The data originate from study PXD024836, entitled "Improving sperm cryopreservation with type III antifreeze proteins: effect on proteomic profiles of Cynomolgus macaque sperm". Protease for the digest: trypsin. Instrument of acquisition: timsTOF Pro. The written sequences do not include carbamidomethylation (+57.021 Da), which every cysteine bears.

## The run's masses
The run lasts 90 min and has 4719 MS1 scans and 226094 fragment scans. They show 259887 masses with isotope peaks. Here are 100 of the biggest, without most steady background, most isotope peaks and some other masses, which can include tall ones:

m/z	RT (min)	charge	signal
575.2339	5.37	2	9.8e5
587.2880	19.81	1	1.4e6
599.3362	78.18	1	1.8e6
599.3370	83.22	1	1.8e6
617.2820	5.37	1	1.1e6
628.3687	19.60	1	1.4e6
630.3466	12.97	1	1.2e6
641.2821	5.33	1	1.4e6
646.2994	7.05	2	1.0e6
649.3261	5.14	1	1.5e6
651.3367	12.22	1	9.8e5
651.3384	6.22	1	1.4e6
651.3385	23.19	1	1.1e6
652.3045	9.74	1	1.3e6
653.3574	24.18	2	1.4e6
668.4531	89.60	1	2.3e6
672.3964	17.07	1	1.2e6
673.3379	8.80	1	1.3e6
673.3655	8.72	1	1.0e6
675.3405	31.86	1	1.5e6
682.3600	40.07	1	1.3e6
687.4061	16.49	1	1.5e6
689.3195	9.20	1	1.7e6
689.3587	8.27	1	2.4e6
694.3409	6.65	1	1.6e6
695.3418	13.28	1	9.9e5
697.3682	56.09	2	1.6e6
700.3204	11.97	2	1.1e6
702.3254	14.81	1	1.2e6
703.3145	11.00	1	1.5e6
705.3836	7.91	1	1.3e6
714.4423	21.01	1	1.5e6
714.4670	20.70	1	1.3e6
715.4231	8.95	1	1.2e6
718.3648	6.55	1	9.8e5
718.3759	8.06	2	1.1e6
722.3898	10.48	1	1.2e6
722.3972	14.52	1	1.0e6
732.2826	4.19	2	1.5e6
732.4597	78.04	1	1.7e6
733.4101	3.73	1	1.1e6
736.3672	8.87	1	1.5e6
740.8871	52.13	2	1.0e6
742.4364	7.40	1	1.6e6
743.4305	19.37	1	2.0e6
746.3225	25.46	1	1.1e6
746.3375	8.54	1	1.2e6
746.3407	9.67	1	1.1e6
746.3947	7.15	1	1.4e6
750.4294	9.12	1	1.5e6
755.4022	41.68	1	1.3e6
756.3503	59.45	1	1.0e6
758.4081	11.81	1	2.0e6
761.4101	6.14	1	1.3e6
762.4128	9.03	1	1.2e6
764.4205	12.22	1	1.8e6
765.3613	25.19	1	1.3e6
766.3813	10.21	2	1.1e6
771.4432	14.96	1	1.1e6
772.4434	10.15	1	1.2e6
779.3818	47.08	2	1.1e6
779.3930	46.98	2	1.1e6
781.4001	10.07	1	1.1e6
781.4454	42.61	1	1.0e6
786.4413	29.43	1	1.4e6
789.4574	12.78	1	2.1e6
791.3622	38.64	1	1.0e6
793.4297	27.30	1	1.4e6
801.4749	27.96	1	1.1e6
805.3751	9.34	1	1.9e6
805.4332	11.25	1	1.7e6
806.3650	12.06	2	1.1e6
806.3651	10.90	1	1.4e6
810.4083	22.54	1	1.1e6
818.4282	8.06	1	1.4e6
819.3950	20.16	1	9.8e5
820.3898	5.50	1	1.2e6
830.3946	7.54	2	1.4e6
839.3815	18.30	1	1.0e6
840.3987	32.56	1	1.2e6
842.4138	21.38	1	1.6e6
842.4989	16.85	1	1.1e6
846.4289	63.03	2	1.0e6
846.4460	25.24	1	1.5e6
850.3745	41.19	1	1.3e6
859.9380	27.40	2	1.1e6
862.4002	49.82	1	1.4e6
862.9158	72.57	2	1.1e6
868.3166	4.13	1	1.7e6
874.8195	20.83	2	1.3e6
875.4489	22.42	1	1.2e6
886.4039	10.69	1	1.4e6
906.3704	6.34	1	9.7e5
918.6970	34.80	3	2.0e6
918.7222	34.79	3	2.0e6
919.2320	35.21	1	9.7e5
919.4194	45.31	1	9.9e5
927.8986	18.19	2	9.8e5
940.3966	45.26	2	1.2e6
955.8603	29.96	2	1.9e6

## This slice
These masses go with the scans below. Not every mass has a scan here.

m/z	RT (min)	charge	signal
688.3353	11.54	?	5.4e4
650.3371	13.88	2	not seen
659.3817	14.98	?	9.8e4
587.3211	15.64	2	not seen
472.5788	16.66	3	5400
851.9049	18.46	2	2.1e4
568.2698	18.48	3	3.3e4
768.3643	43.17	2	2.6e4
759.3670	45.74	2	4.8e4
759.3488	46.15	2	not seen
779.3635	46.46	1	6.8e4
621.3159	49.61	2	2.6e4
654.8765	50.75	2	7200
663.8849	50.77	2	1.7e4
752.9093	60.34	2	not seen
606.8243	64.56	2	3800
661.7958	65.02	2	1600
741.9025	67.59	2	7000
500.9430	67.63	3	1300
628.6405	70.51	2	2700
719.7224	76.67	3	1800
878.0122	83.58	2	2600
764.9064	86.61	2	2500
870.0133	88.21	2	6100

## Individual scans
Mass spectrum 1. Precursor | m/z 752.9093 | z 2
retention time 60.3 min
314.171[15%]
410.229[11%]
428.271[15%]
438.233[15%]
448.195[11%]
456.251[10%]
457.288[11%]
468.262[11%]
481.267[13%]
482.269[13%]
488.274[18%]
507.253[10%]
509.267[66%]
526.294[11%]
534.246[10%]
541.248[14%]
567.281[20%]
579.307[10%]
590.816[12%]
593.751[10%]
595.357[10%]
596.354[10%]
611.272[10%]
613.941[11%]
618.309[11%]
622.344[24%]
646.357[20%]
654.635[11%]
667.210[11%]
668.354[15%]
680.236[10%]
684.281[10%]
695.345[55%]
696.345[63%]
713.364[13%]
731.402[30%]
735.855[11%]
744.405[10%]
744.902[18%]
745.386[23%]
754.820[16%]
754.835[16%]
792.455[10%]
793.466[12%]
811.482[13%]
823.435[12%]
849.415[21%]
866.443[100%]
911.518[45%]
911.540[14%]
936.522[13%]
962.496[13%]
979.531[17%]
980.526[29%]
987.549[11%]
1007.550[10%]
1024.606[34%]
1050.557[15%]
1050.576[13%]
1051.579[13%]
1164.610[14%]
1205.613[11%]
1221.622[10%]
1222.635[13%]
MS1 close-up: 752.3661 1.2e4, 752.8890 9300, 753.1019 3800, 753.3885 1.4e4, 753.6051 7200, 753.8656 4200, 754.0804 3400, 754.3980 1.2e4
Ions assigned:
b5-NH3	438.233
internal WNF	448.195
y7-H2O++	481.267
y4	509.267
b6	526.294
b7-NH3	622.344
y5	695.345
p-NH3++	744.405
b8-H2O	792.455
y6-NH3	849.415
y6	866.443
y7-NH3	962.496
y7	979.531
y8	1050.576
y8 isotope	1051.579
y9	1164.610
y10	1221.622
y10 isotope	1222.635
Putative peptide: GILGNAIK(carb)WNFTK
Match probability: 0.90

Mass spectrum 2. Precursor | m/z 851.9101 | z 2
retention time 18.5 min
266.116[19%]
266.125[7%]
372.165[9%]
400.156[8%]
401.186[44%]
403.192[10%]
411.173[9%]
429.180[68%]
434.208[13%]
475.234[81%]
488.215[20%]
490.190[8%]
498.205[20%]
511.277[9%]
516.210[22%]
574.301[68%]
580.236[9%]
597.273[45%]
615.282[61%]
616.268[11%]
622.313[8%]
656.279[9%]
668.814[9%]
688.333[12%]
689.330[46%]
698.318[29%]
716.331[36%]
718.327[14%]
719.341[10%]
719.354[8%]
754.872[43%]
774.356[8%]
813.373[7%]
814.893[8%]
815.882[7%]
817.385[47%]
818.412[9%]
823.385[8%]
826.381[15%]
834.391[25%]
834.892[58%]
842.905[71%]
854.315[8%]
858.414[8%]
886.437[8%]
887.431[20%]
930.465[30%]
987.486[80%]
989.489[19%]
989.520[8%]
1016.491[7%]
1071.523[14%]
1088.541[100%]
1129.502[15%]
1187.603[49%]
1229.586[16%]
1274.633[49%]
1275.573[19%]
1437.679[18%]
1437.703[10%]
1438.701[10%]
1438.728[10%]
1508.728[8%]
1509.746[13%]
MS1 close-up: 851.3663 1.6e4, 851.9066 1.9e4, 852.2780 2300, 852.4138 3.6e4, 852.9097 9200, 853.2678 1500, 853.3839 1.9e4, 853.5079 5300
Ions assigned:
b3	266.125
internal HAY	372.165
a4	401.186
b4-H2O	411.173
b4	429.180
y3	475.234
b5-H2O	498.205
b5	516.210
y4	574.301
b6-H2O	597.273
b6	615.282
a7	688.333
y5	689.330
b7-H2O	698.318
b7	716.331
y12++	719.354
y13++	754.872
y14-NH3++	814.893
y6	817.385
y14++	823.385
p-H2O++	842.905
b9	886.437
y7	930.465
y8	987.486
y9-NH3	1071.523
y9	1088.541
b11	1129.502
y10	1187.603
y11	1274.633
y12	1437.703
y12 isotope	1438.701
y13	1508.728
Putative peptide: GHAYSVTGLQDVHYR
Match probability: 0.99

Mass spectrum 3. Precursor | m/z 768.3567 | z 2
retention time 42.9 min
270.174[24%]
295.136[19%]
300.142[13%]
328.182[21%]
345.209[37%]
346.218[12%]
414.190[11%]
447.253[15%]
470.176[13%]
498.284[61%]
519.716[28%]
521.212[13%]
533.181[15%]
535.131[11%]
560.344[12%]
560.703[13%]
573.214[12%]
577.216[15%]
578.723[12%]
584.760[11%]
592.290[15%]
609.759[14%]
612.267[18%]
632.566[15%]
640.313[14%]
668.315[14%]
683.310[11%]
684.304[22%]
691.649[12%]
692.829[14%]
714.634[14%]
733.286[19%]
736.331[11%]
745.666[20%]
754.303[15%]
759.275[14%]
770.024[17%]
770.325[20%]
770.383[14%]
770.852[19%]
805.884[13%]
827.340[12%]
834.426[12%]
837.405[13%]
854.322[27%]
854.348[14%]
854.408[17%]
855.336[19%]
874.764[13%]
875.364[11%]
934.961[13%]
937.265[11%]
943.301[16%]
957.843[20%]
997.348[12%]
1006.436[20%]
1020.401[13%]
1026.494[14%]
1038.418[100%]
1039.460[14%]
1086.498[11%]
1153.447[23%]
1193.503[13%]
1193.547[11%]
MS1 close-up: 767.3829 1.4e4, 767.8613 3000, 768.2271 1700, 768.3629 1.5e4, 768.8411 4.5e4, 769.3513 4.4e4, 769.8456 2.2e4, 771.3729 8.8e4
Ions assigned:
b3	270.174
internal VLD	328.182
b5	498.284
y9++	519.716
y12++	683.310
b9-NH3	837.405
y7	854.348
b9	854.408
y9-H2O	1020.401
y9	1038.418
y10	1153.447
Putative peptide: AVVLDPSN(deam)GFNMDR
Match probability: 0.40
Lower-ranked matches: AVVLDPSNGFN(deam)MDR (prob. 0.10)
The fragments leave the site open.

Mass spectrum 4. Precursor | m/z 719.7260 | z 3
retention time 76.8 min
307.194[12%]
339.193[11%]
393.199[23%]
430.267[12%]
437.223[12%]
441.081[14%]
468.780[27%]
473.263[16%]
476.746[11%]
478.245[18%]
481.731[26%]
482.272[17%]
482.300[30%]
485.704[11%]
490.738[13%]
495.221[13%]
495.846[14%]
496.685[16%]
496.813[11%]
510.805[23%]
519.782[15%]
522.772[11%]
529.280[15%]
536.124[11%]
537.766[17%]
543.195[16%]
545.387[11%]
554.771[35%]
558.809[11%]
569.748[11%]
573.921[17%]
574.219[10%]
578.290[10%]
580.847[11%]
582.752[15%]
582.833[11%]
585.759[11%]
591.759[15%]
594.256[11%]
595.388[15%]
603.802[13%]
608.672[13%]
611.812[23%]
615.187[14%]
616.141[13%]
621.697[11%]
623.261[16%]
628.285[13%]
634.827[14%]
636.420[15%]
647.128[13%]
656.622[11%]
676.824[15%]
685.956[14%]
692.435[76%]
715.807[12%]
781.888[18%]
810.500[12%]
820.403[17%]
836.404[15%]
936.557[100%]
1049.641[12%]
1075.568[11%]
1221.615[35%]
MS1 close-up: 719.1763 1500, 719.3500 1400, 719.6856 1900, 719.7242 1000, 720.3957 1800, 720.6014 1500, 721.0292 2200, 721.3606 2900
Ions assigned:
y8++	468.780
b9-H2O++	481.731
y4	482.300
b9++	490.738
b10++	554.771
y10-NH3++	580.847
y5	595.388
y6	692.435
b14++	781.888
y8	936.557
y9	1049.641
b11	1221.615
Putative peptide: FPVDHSSPLQLPFPLLPPR
Match probability: 0.90

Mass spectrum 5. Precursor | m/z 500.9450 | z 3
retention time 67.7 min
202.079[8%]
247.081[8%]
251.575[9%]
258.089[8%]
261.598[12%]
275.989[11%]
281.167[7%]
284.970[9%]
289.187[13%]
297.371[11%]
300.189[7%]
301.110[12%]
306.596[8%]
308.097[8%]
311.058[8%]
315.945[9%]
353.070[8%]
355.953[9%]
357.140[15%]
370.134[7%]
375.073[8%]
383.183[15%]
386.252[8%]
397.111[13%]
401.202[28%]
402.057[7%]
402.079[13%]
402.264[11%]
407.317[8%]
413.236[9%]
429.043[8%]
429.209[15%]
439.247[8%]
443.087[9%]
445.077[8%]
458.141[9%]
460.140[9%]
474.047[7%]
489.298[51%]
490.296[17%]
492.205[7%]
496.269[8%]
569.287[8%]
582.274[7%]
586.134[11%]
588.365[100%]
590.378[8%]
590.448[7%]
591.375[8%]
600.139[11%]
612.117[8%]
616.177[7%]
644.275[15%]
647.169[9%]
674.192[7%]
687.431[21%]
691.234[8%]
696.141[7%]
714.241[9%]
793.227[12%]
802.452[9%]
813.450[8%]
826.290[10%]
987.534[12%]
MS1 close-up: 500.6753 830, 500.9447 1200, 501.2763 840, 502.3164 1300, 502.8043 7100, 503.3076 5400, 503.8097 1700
Ions assigned:
y3	289.187
internal VSL	300.189
internal AND	301.110
b4-H2O	383.183
b4	401.202
y4	402.264
y5	489.298
b5-H2O	496.269
y6	588.365
y7	687.431
y8	802.452
y10	987.534
Putative peptide: GLETIANDVVSLAAK
Match probability: 0.99

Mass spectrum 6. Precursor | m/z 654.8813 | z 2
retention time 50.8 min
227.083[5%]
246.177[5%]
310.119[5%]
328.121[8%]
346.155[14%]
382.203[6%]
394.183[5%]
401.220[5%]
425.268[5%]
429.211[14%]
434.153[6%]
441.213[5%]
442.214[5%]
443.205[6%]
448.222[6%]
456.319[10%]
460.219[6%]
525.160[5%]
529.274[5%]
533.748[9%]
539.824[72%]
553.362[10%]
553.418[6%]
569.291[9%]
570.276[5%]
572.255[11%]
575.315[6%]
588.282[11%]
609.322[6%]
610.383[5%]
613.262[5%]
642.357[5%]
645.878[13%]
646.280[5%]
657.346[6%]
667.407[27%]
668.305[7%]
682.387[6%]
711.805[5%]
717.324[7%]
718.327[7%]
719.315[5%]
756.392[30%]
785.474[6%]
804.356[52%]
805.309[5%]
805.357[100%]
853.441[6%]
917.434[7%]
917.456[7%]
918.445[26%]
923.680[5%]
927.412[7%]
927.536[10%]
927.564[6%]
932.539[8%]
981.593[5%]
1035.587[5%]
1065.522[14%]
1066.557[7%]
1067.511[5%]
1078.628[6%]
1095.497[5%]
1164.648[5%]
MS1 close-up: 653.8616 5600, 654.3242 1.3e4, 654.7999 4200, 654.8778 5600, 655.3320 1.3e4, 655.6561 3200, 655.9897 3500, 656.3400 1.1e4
Ions assigned:
y2	246.177
b4	382.203
y4	456.319
b5	529.274
y5	553.362
y6	610.383
b6	642.357
p-H2O++	645.878
y7	667.407
b8	756.392
b9	853.441
y9	927.564
Putative peptide: QGT(-h2o)IFLGGPPLVK
Match probability: 0.85

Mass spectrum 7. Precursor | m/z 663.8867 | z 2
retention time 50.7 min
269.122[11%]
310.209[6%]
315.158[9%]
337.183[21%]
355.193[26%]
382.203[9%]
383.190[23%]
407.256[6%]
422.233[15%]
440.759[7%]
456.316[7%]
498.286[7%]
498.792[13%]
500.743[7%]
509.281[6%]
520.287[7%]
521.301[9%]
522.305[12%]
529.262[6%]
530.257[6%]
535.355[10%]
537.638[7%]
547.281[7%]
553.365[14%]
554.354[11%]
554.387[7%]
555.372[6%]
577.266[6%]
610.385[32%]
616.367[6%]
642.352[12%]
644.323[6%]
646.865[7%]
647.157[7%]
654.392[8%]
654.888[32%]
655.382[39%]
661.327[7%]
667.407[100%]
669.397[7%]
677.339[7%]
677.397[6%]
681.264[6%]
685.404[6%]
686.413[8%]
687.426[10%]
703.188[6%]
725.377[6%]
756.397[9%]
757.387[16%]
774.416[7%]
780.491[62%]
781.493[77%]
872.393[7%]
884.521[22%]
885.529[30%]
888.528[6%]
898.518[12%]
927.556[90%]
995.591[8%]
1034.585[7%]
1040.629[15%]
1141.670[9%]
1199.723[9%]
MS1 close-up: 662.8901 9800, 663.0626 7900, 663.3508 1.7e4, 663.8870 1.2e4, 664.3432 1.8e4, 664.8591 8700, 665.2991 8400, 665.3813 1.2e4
Relative to scan 6, this peptide measures about 18.01 Da heavier. The peaks in common include that scan's y4, y5, y6, y7 and y9. Shifted by that mass: that scan's b5 to 547.281, b8 to 774.416.
Ions assigned:
b3-H2O	269.122
internal PLV	310.209
b4-H2O	382.203
b4-NH3	383.190
y4	456.316
b5-NH3	530.257
b5	547.281
y5	553.365
y6	610.385
b6-H2O	642.352
p-H2O++	654.888
p-NH3++	655.382
y7	667.407
b8-H2O	756.397
b8-NH3	757.387
b8	774.416
y8	780.491
y9	927.556
y10	1040.629
Putative peptide: QGTIFLGGPPLVK
Match probability: 0.99

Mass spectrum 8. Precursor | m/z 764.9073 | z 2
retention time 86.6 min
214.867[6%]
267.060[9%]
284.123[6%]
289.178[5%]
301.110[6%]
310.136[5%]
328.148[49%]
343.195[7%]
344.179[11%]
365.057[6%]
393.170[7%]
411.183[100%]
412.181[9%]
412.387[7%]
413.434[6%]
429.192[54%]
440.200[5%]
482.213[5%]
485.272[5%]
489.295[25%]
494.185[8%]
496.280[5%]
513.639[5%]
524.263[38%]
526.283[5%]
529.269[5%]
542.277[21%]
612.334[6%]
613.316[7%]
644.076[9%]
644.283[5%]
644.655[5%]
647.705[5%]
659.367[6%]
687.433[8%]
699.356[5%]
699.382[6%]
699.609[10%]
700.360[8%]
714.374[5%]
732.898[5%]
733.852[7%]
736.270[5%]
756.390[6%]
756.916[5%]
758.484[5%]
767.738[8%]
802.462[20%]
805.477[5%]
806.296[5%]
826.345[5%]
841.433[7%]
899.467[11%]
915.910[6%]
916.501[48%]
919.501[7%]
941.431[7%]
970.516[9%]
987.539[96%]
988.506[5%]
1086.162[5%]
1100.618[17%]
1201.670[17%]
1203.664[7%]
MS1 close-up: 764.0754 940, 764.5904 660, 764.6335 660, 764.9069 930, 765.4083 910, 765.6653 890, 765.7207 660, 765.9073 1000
Compared with scan 5, this peptide measures about 27.99 Da heavier. Shared peaks include that scan's y5, y7, y8 and y10. Shifted by that mass: scan 5's b4 to 429.192.
Ions assigned:
internal AND	301.110
b3-H2O	310.136
b3	328.148
internal SLAA	343.195
internal LET	344.179
b4-H2O	411.183
b4	429.192
y10-H2O++	485.272
y5	489.295
b5-H2O	524.263
b5	542.277
b6	613.316
y7	687.433
p-NH3++	756.390
y8	802.462
y9-NH3	899.467
y9	916.501
y10-NH3	970.516
y10	987.539
y11	1100.618
y12	1201.670
Putative peptide: (fo)-GLETIANDVVSLAAK
Match probability: 0.90

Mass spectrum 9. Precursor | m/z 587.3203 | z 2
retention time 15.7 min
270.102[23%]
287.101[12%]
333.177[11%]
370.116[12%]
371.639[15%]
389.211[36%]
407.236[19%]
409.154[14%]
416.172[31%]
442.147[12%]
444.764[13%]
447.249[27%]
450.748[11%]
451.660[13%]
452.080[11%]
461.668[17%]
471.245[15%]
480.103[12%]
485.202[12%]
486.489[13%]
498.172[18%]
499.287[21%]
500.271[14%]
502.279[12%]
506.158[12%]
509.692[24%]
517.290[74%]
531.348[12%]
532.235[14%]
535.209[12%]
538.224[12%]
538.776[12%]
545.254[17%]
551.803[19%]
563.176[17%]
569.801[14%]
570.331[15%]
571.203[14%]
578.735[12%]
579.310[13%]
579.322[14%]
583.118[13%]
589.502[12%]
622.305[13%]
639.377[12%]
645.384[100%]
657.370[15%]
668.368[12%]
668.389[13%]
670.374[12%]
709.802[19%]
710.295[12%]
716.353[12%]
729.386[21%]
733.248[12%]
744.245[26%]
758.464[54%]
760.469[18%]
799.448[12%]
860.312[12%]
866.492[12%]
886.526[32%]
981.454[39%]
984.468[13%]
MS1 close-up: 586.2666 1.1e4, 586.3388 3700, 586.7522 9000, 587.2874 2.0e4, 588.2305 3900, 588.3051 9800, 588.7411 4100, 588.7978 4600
Ions assigned:
b3-H2O	270.102
y3	333.177
b4	416.172
y5-H2O	499.287
y5-NH3	500.271
y5	517.290
y10++	551.803
y6	645.384
y7	758.464
y8	886.526
Putative peptide: ASEQLKALGEK
Match probability: 0.99

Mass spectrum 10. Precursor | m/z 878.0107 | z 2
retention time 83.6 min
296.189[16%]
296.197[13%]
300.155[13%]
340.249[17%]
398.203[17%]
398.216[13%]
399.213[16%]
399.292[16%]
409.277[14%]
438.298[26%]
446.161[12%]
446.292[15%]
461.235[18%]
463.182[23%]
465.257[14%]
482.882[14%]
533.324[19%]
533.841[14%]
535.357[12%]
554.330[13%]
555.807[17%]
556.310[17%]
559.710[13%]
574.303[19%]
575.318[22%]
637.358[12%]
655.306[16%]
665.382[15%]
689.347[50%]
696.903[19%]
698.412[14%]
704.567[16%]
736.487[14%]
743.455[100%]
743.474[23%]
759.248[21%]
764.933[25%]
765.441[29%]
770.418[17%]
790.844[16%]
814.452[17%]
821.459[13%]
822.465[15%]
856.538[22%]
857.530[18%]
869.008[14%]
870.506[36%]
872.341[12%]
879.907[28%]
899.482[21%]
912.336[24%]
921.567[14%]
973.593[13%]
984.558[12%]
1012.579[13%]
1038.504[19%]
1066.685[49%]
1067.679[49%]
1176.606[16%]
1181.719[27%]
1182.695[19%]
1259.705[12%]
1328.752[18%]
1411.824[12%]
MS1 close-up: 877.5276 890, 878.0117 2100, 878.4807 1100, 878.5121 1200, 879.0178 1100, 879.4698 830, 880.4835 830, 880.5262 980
Ions assigned:
b3-H2O	296.197
b4-H2O	409.277
y4	446.292
internal SLM(ox)D	463.182
y5	533.324
y10++	533.841
b5-H2O	556.310
b6	689.347
y7	743.474
y14++	764.933
y14++ isotope	765.441
y15++	821.459
y8	856.538
p-H2O++	869.008
b8	899.482
b9	1012.579
y10	1066.685
y10 isotope	1067.679
y11	1181.719
y12	1328.752
Putative peptide: LLSLM(ox)DPLLPLSVLSK
Match probability: 0.99

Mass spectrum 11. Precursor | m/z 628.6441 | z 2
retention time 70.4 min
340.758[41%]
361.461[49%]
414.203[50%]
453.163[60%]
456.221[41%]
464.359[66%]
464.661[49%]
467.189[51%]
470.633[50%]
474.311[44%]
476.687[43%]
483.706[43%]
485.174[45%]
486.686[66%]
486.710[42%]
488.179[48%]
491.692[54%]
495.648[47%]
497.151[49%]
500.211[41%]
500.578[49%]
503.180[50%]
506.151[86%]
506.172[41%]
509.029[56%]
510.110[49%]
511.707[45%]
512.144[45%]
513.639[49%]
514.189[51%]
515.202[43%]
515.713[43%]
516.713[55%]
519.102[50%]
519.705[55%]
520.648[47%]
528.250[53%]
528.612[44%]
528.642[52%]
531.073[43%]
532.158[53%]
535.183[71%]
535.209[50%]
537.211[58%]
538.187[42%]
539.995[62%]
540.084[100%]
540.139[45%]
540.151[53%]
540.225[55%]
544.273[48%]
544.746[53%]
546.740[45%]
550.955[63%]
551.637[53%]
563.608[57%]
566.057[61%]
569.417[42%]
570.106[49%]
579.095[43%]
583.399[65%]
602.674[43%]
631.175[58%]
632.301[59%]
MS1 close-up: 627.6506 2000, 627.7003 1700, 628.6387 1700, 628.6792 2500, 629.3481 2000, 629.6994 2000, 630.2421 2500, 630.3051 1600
Ions assigned: none
Putative peptide: not identified

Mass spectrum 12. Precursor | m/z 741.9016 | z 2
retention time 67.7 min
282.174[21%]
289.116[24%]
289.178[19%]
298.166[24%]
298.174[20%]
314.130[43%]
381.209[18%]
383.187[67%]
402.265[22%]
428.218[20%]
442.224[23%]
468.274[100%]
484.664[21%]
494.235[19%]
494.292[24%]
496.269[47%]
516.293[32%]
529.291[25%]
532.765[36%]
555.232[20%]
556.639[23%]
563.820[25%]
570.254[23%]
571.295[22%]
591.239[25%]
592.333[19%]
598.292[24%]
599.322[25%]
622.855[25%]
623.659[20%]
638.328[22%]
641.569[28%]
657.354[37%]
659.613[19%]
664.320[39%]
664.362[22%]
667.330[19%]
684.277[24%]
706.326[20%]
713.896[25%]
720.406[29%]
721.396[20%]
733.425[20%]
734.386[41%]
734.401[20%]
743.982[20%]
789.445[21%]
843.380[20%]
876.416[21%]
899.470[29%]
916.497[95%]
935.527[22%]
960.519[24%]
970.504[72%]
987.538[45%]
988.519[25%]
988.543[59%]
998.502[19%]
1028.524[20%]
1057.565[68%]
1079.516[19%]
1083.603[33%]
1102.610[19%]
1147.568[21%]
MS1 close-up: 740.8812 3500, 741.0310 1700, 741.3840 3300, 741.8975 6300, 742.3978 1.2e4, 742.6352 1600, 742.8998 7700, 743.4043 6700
Ions assigned:
b4	383.187
y4	402.265
a5	468.274
b5	496.269
y12++	592.333
b7-NH3	664.320
y9-NH3	899.470
y9	916.497
y10-NH3	970.504
y10	987.538
Putative peptide: GLET(-h2o)IANDVVSLAAK
Match probability: 0.30
Lower-ranked matches: GLE(-h2o)TIANDVVSLAAK (prob. 0.10)
The fragments leave the site open.

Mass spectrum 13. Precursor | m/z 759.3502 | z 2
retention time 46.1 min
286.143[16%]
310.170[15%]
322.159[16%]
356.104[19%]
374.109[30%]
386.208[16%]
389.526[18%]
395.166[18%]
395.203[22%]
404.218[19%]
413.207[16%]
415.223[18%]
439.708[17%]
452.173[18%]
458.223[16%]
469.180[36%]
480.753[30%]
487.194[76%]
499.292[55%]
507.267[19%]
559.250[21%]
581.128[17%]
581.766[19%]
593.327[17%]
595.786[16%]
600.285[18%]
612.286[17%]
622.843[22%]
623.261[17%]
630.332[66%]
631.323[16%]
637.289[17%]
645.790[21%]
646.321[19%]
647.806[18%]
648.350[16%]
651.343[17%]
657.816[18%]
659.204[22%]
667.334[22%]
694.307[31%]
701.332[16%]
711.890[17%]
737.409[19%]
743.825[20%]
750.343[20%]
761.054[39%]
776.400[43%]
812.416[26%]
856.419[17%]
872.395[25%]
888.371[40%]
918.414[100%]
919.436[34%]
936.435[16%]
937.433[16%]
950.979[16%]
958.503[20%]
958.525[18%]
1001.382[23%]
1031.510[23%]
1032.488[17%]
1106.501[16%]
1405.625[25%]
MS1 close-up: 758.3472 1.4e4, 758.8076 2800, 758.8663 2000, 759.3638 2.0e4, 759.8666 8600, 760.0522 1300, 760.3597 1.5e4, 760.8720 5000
Ions assigned: none
Putative peptide: not identified

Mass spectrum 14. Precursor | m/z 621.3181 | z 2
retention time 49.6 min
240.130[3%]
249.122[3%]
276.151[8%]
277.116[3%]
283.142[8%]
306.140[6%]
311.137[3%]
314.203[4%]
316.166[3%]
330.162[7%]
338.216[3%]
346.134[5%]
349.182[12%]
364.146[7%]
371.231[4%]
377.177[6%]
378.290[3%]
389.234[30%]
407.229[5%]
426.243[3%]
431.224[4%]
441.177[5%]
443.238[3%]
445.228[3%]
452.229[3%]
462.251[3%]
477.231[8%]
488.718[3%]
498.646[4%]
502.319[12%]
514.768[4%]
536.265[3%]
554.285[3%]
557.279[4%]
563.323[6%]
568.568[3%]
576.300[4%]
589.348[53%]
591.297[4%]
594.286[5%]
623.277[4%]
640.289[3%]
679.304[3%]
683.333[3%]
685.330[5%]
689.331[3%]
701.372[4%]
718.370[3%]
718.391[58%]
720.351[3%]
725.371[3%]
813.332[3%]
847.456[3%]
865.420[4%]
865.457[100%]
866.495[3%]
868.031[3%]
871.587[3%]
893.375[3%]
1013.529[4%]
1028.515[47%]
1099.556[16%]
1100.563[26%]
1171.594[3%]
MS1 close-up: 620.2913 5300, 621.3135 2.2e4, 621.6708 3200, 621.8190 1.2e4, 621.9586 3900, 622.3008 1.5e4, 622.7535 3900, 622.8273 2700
Ions assigned:
internal FE-CO	249.122
y2	276.151
internal FE	277.116
internal YF-CO	283.142
internal AAY	306.140
internal YF	311.137
internal SLL	314.203
internal ESL	330.162
internal FES-H2O	346.134
a4	349.182
internal FES	364.146
b4	377.177
y3	389.234
internal FESL	477.231
y4	502.319
y8++	514.768
y5	589.348
y6-NH3	701.372
y6	718.391
y7-H2O	847.456
y7	865.457
y8	1028.515
y9	1099.556
Putative peptide: AAAYFESLLEK
Match probability: 0.99

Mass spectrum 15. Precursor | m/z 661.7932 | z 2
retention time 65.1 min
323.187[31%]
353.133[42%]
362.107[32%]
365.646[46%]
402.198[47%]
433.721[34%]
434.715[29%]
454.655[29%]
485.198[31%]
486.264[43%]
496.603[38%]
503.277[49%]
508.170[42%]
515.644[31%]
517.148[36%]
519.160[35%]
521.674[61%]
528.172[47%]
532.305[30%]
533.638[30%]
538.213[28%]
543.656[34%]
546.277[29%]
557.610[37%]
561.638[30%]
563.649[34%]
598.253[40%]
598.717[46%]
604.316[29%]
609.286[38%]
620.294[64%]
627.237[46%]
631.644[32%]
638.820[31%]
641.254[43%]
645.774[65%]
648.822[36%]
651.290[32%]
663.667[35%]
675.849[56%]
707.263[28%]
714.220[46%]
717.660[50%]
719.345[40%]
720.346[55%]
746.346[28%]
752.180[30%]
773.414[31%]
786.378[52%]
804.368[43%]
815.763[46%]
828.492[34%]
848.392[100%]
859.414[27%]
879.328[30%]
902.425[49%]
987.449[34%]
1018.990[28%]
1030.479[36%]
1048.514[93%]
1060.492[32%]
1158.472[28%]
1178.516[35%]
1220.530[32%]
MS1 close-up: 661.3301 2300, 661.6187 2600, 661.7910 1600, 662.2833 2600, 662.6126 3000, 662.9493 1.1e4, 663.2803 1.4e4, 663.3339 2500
Ions assigned:
b3	362.107
y6	719.345
y7	848.392
y9	1048.514
b10-H2O	1158.472
Putative peptide: NCSLEDSQIEK
Match probability: 0.60

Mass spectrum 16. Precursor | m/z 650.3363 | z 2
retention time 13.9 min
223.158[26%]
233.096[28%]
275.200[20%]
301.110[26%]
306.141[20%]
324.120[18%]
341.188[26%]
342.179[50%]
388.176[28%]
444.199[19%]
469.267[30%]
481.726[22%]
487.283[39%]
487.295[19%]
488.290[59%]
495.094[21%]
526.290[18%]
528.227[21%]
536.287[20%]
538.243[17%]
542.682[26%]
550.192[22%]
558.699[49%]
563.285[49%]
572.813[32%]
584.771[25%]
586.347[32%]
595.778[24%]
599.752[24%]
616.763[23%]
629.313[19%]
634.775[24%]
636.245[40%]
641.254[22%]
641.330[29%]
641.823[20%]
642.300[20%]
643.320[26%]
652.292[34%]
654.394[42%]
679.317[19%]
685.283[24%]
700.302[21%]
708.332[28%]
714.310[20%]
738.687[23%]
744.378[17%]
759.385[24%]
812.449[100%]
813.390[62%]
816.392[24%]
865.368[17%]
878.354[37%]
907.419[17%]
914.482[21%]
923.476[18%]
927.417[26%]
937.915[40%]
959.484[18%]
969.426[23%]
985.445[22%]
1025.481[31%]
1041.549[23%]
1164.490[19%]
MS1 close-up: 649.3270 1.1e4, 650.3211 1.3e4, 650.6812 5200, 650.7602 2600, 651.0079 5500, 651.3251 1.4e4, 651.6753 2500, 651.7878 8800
Ions assigned:
y2	275.200
y4-H2O	469.267
y4	487.283
y9-H2O++	526.290
y5	586.347
p-H2O++	641.330
p-NH3++	641.823
b6	714.310
y7	812.449
b7	813.390
b9	1025.481
Putative peptide: TEEKPEVPDKK
Match probability: 0.55

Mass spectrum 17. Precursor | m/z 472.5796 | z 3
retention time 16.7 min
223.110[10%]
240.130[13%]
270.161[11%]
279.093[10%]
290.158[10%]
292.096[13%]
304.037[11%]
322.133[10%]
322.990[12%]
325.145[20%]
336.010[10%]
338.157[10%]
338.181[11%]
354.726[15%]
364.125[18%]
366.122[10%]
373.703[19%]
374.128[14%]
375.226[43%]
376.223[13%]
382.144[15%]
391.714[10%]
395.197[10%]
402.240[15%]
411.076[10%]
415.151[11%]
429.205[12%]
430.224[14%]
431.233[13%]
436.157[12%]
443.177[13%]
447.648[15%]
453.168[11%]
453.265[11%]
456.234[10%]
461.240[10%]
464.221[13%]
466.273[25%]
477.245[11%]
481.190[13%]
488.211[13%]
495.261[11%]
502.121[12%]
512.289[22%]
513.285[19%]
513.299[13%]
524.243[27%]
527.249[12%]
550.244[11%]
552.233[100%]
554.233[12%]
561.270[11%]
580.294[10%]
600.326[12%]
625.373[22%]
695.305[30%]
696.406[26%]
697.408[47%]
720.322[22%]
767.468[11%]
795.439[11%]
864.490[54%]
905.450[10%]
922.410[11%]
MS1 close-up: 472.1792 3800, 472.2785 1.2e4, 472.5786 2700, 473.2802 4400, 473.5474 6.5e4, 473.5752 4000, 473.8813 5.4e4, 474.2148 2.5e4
Ions assigned:
internal PAA	240.130
b6++	325.145
internal LHS	338.181
b3-H2O	364.125
y7-H2O++	375.226
b4	453.168
y4-NH3	495.261
y4	512.289
a5	524.243
b5	552.233
y5	625.373
y6	696.406
b7	720.322
y8	864.490
Putative peptide: HEDAVPAALHSLR
Match probability: 0.99

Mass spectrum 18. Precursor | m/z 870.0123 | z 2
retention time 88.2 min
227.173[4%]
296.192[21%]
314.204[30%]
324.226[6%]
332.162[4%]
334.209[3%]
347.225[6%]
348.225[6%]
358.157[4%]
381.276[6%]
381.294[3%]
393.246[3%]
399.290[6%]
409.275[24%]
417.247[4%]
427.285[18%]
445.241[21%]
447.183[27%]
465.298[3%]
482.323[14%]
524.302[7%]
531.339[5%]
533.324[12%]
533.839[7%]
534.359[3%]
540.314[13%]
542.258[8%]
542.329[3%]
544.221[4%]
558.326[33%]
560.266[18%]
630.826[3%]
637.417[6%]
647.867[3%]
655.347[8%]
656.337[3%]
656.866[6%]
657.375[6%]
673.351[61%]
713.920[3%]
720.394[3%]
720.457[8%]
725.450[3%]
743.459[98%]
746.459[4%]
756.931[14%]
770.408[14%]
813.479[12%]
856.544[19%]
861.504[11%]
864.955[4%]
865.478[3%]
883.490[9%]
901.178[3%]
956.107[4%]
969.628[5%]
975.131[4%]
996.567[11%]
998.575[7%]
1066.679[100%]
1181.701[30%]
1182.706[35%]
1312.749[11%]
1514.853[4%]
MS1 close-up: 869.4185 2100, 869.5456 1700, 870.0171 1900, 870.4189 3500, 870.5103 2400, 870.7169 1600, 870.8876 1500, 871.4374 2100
Compared with scan 10, this peptide measures about 16.00 Da lighter. The peaks in common include that scan's y5, y7, y8, y10, y10++ and y11. Moved by the same mass, divided by the ion's charge: that scan's b6 to 673.351, b8 to 883.490, b9 to 996.567, y12 to 1312.749, y14++ to 756.931.
Ions assigned:
b2	227.173
b3-H2O	296.192
b3	314.204
internal PLL	324.226
internal SLM	332.162
y3	347.225
a4	399.290
b4-H2O	409.275
b4	427.285
internal LSLM	445.241
internal SLMD	447.183
y5	533.324
y10++	533.839
internal PLLPL	534.359
b5-H2O	540.314
b5	558.326
y12-H2O++	647.867
b6-H2O	655.347
y12++	656.866
b6	673.351
y7-H2O	725.450
y7	743.459
y14++	756.931
b7	770.408
y15++	813.479
y8	856.544
p-NH3++	861.504
b8-H2O	865.478
b8	883.490
y9	969.628
b9	996.567
y10	1066.679
y11	1181.701
y11 isotope	1182.706
y12	1312.749
Putative peptide: LLSLMDPLLPLSVLSK
Match probability: 0.99

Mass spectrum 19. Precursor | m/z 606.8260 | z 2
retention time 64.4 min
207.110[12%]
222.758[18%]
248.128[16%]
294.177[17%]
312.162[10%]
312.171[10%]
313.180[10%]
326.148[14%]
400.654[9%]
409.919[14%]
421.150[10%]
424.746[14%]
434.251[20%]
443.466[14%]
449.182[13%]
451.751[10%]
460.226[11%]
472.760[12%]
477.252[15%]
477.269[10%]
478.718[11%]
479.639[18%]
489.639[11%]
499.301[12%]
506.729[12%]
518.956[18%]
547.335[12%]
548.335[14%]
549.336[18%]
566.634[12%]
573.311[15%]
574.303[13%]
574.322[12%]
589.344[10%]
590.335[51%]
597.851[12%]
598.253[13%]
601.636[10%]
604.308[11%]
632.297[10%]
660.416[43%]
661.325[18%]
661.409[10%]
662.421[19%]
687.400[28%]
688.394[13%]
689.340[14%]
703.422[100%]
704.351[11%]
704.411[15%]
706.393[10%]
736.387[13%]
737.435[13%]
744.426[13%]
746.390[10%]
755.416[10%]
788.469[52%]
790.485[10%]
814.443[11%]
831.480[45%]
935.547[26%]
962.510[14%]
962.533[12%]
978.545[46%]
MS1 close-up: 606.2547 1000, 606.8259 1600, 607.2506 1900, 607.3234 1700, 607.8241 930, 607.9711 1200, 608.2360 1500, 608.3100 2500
Ions assigned:
a2	207.110
y3-NH3	460.226
y3	477.252
y4-NH3	573.311
y4	590.335
y5	703.422
b6	736.387
y6-NH3	814.443
y6	831.480
y7	978.545
Putative peptide: SFFQLLMK(carb)R
Match probability: 0.90

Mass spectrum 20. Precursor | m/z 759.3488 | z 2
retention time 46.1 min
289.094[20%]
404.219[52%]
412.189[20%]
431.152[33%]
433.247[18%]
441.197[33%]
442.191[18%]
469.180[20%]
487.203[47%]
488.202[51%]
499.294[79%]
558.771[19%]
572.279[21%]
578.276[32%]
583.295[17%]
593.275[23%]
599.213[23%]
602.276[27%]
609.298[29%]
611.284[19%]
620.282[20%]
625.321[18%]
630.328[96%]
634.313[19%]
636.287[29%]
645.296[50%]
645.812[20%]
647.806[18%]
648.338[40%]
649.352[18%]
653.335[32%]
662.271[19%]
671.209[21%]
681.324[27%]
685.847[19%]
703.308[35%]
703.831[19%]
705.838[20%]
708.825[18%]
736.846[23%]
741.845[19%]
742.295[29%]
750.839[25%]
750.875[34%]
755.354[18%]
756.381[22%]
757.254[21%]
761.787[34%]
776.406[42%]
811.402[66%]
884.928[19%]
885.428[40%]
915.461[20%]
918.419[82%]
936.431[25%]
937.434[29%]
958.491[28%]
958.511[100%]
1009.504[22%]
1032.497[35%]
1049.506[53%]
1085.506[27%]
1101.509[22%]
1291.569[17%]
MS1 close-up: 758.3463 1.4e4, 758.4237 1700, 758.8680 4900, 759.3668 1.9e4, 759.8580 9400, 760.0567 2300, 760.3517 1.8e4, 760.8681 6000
Ions assigned:
y3	404.219
b4	469.180
y4-H2O	499.294
y5-H2O	630.328
y10-H2O++	636.287
y10++	645.296
y5	648.338
b6	742.295
p-NH3++	750.839
y6	776.406
y7-H2O	918.419
y7	936.431
y7 isotope	937.434
y8-NH3	1032.497
y8	1049.506
Putative peptide: LDEE(-h2o)LCQMLTQR
Match probability: 0.35
Lower-ranked matches: LDE(-h2o)ELCQMLTQR (prob. 0.35); LD(-h2o)EELCQMLTQR (prob. 0.15)
The fragments leave the site open.

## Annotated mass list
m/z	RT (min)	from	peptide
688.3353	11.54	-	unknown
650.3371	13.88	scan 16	TEEKPEVPDKK (uncertain)
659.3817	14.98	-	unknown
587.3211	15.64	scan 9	ASEQLKALGEK
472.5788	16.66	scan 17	HEDAVPAALHSLR
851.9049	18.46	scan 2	GHAYSVTGLQDVHYR
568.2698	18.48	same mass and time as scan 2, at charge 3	GHAYSVTGLQDVHYR
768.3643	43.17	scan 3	AVVLDPSN(deam)GFNMDR (only a guess)
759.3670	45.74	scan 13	unknown
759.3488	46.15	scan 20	LDEE(-h2o)LCQMLTQR (site uncertain)
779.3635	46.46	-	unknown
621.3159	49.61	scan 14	AAAYFESLLEK
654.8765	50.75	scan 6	QGT(-h2o)IFLGGPPLVK
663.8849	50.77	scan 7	QGTIFLGGPPLVK
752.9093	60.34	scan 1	GILGNAIK(carb)WNFTK
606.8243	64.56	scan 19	SFFQLLMK(carb)R
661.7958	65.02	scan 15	NCSLEDSQIEK (uncertain)
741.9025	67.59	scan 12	GLET(-h2o)IANDVVSLAAK (only a guess)
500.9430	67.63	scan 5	GLETIANDVVSLAAK
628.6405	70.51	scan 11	unknown
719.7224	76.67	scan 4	FPVDHSSPLQLPFPLLPPR
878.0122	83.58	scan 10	LLSLM(ox)DPLLPLSVLSK
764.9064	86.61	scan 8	(fo)-GLETIANDVVSLAAK
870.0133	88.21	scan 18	LLSLMDPLLPLSVLSK